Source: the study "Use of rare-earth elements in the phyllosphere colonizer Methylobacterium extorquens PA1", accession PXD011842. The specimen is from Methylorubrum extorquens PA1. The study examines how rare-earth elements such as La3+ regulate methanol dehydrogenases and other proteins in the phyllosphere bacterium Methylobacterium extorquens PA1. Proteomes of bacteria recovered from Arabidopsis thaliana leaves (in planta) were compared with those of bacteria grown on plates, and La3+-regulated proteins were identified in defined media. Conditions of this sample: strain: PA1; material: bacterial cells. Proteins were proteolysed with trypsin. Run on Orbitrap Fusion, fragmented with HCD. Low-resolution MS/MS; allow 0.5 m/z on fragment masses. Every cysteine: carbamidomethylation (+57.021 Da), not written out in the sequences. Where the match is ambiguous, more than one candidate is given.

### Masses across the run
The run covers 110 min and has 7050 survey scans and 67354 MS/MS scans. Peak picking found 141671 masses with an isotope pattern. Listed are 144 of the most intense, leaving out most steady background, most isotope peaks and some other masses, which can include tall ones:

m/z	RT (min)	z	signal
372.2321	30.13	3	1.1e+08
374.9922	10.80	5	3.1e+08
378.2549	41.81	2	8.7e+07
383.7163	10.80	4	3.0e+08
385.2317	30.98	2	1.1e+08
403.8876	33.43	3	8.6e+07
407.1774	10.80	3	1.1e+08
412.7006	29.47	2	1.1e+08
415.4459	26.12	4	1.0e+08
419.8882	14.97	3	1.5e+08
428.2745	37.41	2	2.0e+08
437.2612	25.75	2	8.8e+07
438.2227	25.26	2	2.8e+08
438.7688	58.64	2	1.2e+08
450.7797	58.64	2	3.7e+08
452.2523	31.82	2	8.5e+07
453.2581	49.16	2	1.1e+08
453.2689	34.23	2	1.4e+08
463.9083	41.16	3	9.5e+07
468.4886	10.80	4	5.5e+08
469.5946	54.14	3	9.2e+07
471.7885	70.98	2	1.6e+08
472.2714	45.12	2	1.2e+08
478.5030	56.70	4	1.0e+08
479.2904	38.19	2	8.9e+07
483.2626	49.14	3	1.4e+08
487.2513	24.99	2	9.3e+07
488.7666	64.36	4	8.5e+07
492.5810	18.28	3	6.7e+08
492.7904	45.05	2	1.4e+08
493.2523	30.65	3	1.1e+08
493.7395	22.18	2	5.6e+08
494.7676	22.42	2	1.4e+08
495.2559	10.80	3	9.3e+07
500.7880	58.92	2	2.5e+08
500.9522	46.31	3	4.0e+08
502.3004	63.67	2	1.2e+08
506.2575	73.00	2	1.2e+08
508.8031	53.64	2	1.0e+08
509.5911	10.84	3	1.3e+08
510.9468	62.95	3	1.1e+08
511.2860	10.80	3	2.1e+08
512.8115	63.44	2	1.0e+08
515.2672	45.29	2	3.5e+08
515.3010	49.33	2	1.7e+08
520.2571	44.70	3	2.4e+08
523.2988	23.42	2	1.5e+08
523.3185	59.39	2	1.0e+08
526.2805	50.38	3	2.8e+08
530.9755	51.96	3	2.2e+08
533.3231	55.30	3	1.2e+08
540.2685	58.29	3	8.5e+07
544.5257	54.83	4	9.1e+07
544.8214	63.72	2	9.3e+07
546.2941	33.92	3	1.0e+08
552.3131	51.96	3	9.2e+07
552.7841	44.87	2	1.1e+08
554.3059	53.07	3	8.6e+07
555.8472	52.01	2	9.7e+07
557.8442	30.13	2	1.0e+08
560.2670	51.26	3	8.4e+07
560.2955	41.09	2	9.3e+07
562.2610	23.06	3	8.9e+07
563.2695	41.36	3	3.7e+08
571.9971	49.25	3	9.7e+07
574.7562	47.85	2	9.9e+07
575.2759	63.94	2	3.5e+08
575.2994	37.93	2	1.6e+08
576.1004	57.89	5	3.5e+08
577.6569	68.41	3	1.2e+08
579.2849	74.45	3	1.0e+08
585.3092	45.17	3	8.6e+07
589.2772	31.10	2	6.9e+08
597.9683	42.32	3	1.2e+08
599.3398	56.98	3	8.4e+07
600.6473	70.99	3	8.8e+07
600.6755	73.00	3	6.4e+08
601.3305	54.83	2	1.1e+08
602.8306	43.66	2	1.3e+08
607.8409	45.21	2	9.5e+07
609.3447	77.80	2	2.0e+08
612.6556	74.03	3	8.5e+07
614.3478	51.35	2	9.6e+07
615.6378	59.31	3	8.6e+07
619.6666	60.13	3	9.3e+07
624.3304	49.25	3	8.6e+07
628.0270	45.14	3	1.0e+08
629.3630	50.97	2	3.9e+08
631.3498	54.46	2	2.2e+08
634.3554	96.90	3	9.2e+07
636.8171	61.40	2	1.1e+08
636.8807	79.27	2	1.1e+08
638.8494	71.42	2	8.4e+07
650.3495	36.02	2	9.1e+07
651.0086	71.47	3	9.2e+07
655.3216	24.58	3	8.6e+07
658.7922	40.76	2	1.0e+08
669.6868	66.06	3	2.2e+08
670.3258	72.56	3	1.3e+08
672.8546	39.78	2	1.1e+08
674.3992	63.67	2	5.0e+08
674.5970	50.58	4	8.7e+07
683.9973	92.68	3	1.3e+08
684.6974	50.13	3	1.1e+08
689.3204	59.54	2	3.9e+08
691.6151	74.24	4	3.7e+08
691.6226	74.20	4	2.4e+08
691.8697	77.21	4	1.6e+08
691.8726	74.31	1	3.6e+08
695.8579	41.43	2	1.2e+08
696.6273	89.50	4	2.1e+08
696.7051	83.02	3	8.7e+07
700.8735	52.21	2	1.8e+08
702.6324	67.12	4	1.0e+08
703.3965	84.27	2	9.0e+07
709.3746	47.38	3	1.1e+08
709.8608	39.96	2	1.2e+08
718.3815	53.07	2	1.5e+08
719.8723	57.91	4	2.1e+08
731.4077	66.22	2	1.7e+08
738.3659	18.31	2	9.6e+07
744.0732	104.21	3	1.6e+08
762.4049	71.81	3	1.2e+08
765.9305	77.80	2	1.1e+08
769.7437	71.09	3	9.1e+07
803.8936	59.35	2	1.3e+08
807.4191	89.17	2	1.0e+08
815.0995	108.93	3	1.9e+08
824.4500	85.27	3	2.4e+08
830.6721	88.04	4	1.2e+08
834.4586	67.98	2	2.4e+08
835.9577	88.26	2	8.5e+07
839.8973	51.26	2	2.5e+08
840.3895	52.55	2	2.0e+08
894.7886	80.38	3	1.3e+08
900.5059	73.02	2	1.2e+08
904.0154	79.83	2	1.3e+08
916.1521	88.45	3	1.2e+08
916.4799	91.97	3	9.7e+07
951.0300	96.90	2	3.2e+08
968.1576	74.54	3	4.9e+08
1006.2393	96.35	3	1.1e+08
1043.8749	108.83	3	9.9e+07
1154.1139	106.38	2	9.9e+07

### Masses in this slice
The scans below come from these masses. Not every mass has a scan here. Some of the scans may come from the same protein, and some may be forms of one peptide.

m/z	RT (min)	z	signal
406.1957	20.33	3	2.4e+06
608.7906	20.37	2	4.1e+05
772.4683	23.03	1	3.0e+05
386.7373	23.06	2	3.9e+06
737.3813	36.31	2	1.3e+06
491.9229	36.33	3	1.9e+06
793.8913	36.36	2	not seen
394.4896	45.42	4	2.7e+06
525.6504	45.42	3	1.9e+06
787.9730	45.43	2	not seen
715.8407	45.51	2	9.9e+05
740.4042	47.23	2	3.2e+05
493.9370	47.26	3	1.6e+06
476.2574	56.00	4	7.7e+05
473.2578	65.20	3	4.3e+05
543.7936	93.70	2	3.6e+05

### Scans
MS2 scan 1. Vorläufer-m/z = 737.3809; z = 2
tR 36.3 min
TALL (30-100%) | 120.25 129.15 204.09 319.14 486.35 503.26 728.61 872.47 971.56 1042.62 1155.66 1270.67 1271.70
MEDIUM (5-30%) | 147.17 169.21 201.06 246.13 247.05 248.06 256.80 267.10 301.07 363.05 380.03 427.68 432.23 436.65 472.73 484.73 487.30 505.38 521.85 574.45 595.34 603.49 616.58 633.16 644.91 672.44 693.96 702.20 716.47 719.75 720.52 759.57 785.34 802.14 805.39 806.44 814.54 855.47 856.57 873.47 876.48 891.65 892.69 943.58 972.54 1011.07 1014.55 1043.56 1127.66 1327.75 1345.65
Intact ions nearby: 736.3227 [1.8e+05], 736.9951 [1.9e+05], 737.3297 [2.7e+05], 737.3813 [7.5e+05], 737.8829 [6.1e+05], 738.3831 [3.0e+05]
Assignments:
y1 147.17
y2 204.09
y3 319.14
y4 432.23
y5 503.26
b6 672.44
b8 872.47
b9 971.56
b10 1042.62
b10^2 521.85
b11 1155.66
b12 1270.67
b13 1327.75
b8-17 855.47
a1 129.15
a9 943.58
a10 1014.55
a11 1127.66
prec-18^2 728.61
b8 iso1 873.47
b9 iso1 972.54
b10 iso1 1043.56
b12 iso1 1271.70
Candidate peptides:
1. RAEEGESLVALDGK (0.99)

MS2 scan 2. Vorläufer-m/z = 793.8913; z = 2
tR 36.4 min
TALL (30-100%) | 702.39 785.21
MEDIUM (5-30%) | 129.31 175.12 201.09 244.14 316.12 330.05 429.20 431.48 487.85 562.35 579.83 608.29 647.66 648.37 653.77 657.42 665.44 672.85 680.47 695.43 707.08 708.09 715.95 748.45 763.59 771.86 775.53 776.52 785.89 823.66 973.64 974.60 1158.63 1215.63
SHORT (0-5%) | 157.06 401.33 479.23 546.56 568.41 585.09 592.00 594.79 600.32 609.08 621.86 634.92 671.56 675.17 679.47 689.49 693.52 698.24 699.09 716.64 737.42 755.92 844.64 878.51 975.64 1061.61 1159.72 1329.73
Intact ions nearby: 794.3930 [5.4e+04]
Assignments:
y1 175.12
y4 562.35
y5 748.45
y7 974.60
y7^2 487.85
y8 1061.61
y9 1158.63
y9^2 579.83
y10 1215.63
y10^2 608.29
y11 1329.73
y11^2 665.44
y12^2 715.95
b5 429.20
a5 401.33
b13^2 or y12-18^2 707.08
prec-18^2 785.21
y7 iso1 975.64
y9 iso1 1159.72
Candidate peptides:
1. GVTNGPSPEWMQKR (0.99)

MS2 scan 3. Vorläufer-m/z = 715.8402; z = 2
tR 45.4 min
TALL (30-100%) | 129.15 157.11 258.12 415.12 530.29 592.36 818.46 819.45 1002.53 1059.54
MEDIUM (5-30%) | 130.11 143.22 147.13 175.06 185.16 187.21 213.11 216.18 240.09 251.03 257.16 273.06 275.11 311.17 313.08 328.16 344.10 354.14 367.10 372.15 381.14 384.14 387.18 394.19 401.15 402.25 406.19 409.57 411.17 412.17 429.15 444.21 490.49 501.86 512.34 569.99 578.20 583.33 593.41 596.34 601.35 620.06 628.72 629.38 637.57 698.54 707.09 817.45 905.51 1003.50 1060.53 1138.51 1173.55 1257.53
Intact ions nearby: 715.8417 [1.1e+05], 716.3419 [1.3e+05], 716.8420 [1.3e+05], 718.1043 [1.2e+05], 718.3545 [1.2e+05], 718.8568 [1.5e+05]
Relative to scan 2, the neutral mass is about 156.10 Da lighter. The peaks in common include that scan's b5. Moved by the same mass: scan 2's y4 to 406.19 (y3 here), y5 to 592.36 (y4 here), y7 to 818.46 (y6 here), y8 to 905.51 (y7 here), y9 to 1002.53 (y8 here).
Assignments:
y1 147.13
y2 275.11
y3 406.19
y4 592.36
y6 818.46
y7 905.51
y8 1002.53
y8^2 501.86
y9 1059.54
y9^2 530.29
y10 1173.55
b2 157.11
b3 258.12
b4 372.15
b5 429.15
y2-18 257.16
y7-18^2 444.21
y11-17 1257.53
b3-18 240.09
b4-18 354.14
b5-18 411.17
b5-17 412.17
b7-17 596.34
b11-18 1138.51
a2 129.15
a5 401.15
prec-18^2 707.09
y4 iso1 593.41
y6 iso1 819.45
y8 iso1 1003.50
y9 iso1 1060.53
Candidate peptides:
1. GVTNGPSPEWMQK (0.99)

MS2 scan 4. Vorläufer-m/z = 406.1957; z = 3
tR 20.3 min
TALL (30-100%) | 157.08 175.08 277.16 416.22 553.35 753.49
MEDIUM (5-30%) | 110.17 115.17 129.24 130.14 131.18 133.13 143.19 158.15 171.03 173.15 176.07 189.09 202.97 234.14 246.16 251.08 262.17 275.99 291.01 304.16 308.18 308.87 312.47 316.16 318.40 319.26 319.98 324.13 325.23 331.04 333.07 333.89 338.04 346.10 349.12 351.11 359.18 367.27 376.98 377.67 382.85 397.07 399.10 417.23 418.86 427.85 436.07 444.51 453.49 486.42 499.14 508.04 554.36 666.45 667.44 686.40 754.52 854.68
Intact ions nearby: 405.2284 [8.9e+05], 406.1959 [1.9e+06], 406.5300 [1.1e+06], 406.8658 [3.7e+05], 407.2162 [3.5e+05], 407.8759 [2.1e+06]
Assignments:
y2 246.16
y3 359.18
y4 416.22
y5 553.35
y5^2 277.16
y6 666.45
y6^2 333.89
y7 753.49
y8 854.68
y8^2 427.85
y9^2 508.04
b2 202.97
b9^2 486.42
y1-18 157.08
y1 or a2 175.08
y7^2 or y10^3 377.67
H immonium 110.17
y4 iso1 417.23
y5 iso1 554.36
y7 iso1 754.52
Candidate peptides:
1. SDCTSIHGIAR (0.99)

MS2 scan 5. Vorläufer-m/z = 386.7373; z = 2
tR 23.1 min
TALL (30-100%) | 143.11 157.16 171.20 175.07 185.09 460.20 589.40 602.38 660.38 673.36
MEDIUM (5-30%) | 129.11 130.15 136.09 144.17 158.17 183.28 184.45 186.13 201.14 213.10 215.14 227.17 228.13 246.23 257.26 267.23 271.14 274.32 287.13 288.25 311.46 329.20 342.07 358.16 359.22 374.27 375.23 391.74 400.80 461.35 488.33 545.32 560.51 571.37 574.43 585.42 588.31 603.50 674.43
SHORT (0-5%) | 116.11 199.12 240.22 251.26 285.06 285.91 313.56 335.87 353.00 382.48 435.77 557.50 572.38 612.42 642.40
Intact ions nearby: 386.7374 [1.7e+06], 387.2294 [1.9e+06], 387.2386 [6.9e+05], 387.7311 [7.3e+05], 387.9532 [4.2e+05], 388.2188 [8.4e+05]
Assignments:
y1 175.07
y2 274.32
y3 375.23
y4 488.33
y5 545.32
y6 602.38
y7 673.36
b2 171.20
b3 228.13
b4 285.06
y1-18 157.16
y6-17 585.42
b4-18 267.23
a2 143.11
y2-17 or a4 257.26
y6 iso1 603.50
y7 iso1 674.43
Candidate peptides:
1. VAGGLTVR (0.98)

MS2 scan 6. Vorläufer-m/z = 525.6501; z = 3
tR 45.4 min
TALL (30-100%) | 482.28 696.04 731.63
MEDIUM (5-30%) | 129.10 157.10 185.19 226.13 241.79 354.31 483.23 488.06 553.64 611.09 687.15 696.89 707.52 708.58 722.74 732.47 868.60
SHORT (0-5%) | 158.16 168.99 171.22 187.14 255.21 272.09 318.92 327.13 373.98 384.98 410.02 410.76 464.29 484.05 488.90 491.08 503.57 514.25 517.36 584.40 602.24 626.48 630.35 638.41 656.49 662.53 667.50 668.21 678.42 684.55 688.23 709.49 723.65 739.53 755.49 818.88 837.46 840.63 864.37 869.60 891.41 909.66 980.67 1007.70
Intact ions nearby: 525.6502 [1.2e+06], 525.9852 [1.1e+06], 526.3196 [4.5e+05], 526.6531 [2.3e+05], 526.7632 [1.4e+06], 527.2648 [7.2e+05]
Assignments:
y4 482.28
y4^2 241.79
y6 707.52
y6^2 354.31
y9^2 553.64
y10^2 611.09
y11^2 667.50
y12^2 696.04
y13^2 731.63
y13^3 488.06
b2 185.19
b8 868.60
y7-18^2 410.02
y12-18^2 687.15
a2 or y1-18 157.10
b8 iso1 869.60
Candidate peptides:
1. IAGLDRIEPKPLPR (0.99)

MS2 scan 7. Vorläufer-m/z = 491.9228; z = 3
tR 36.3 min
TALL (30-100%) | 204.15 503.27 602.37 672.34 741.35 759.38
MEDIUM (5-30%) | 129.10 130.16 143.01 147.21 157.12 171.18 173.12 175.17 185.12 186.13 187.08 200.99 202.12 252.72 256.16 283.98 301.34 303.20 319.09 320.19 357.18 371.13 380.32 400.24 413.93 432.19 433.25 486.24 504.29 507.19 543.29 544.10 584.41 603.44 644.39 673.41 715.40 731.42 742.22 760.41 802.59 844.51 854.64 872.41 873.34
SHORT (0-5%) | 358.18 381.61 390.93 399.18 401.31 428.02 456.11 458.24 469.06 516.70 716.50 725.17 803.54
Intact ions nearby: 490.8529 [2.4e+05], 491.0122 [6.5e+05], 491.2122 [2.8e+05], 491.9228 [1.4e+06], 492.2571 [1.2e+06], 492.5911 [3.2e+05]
The same neutral mass as scan 1, at another charge and at about the same time. Shared peaks include scan 1's b6, b8, y1, y2, y3, y4 and y5.
Assignments:
y1 147.21
y2 204.15
y3 319.09
y4 432.19
y5 503.27
y6 602.37
y7 715.40
y8 802.59
b3 357.18
b5 543.29
b6 672.34
b7 759.38
b7^2 380.32
b8 872.41
y2-17 187.08
y6-18 584.41
b7-18 741.35
b7-18^2 371.13
a1 or y1-18 129.10
y4 iso1 433.25
y5 iso1 504.29
b5 iso1 544.10
y6 iso1 603.44
b6 iso1 673.41
y7 iso1 716.50
b7-18 iso1 742.22
b7 iso1 760.41
y8 iso1 803.54
b8 iso1 873.34
Candidate peptides:
1. RAEEGESLVALDGK (0.99)

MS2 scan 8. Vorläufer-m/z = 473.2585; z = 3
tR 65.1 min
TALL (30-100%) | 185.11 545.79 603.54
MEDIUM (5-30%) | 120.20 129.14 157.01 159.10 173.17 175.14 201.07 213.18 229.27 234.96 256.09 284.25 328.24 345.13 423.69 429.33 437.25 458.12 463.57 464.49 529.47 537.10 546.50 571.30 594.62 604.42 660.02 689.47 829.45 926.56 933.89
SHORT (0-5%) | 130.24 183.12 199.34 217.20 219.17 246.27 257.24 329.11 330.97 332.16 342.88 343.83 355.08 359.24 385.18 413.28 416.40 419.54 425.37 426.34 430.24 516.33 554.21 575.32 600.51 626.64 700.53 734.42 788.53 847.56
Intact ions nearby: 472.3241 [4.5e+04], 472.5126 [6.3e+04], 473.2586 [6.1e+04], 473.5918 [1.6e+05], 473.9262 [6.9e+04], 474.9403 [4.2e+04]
Assignments:
y1 175.14
y8^2 545.79
y9^2 603.54
y10^2 660.02
b2 213.18
b3 328.24
a2 185.11
y7-18^2 or y7-17^2 463.57
y9-18^2 or y9-17^2 594.62
F immonium 120.20
W immonium 159.10
Candidate peptides:
1. VIDFPWTEVRR (0.99)

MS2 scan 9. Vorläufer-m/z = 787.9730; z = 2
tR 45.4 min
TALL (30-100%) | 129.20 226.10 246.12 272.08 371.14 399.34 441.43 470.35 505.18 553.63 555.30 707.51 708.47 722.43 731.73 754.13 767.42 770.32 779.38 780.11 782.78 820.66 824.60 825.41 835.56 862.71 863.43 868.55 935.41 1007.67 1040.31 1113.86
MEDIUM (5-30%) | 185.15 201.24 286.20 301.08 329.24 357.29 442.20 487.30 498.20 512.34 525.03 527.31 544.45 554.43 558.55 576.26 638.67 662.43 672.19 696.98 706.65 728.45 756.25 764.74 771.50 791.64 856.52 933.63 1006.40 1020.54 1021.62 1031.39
The same neutral mass as scan 6, at another charge and at about the same time. The peaks in common include that scan's b2, b8, y6, y9^2 and y13^2.
Assignments:
y2 272.08
y6 707.51
y9^2 553.63
y13^2 731.73
b2 185.15
b5 470.35
b8 868.55
prec-18^2 779.38
Candidate peptides:
1. IAGLDRIEPKPLPR (0.90)

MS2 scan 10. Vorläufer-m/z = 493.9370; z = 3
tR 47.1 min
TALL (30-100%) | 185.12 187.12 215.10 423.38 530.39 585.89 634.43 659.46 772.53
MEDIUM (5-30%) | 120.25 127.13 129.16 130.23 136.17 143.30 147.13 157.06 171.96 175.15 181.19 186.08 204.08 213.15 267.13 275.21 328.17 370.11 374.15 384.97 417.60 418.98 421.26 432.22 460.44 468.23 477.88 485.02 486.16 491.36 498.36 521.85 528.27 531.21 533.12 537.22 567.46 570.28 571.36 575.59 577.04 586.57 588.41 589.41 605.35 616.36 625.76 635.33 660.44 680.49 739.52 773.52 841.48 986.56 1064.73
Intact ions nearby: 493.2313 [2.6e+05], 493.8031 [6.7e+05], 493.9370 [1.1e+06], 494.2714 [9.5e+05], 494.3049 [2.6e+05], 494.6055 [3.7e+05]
Assignments:
y1 147.13
y2 204.08
y4 432.22
y8 986.56
y9^2 537.22
y10^2 585.89
y11^2 634.43
y11^3 423.38
b2 213.15
b6 680.49
b7^2 418.98
y1-18 129.16
y2-17 187.12
y9-18^2 528.27
a2 185.12
Candidate peptides:
1. VLPPSWRPDVEGK (0.99)

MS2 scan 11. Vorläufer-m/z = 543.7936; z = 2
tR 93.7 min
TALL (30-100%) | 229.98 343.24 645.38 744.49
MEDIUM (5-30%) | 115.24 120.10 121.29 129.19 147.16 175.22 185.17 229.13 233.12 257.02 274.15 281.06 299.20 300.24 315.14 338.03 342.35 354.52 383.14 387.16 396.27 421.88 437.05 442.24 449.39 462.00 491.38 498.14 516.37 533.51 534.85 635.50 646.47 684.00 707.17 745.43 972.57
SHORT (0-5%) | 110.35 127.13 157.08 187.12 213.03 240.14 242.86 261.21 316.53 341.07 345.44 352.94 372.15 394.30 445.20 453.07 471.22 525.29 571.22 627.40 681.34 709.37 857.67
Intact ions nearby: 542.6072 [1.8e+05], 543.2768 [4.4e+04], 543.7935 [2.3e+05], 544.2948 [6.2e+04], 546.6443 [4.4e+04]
Assignments:
y1 175.22
y2 274.15
y3 387.16
y4 516.37
y5 645.38
y6 744.49
y7 857.67
y8 972.57
b1 115.24
b2 229.98
b3 343.24
b4 442.24
b5 571.22
y1-18 157.08
y5-18 627.40
a3 315.14
prec-18^2 534.85
y5 iso1 646.47
y6 iso1 745.43
Candidate peptides:
1. (+43.01)-ADLVEEIVR (0.90)

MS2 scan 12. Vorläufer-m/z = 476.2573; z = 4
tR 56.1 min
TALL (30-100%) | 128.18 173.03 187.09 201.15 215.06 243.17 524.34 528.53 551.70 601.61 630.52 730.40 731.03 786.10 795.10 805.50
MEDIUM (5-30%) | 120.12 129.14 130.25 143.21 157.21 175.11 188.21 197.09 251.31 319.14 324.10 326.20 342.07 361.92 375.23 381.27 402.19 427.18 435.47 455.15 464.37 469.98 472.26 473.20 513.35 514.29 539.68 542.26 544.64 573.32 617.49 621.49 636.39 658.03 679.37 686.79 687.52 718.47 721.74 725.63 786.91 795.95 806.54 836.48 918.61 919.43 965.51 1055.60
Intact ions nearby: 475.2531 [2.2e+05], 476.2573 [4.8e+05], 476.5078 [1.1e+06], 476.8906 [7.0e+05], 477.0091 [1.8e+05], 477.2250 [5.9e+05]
Assignments:
y3 402.19
y7 718.47
y8 805.50
y9 918.61
y10 1055.60
y10^2 528.53
y12^2 630.52
y13^2 686.79
y14^2 730.40
y15^2 795.10
b2 201.15
a2 173.03
y11^2 or y17^3 601.61
b12^2 or y12-18^2 621.49
F immonium 120.12
y8 iso1 806.54
y9 iso1 919.43
Candidate peptides:
1. VTLESLGFHISGSGDRVK (0.99)

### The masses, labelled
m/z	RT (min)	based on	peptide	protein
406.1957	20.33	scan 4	SDCTSIHGIAR	pheT
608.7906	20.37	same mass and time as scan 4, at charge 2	SDCTSIHGIAR	pheT
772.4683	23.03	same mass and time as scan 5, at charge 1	VAGGLTVR	pheT
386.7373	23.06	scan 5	VAGGLTVR	pheT
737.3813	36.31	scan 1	RAEEGESLVALDGK	pheT
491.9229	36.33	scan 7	RAEEGESLVALDGK	pheT
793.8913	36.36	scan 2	GVTNGPSPEWMQKR	pheT
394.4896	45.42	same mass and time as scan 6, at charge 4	IAGLDRIEPKPLPR	pheT
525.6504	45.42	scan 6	IAGLDRIEPKPLPR	pheT
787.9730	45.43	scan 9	IAGLDRIEPKPLPR	pheT
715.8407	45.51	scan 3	GVTNGPSPEWMQK	pheT
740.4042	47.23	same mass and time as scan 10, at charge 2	VLPPSWRPDVEGK	pheT
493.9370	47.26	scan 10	VLPPSWRPDVEGK	pheT
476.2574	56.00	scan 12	VTLESLGFHISGSGDRVK	pheT
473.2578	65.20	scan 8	VIDFPWTEVRR	pheT
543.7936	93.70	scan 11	(+43.01)-ADLVEEIVR	pheT

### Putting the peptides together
- Scans 1, 2, 3, 4, 5, 6, 7, 8, 9, 10, 11 and 12: 10 peptides of Phenylalanine--tRNA ligase beta subunit (pheT, A0AAX3WMI9, Methylorubrum extorquens). These scans cover residues 168-178, 228-241, 276-297, 407-417 and 430-483 of its 807 residues.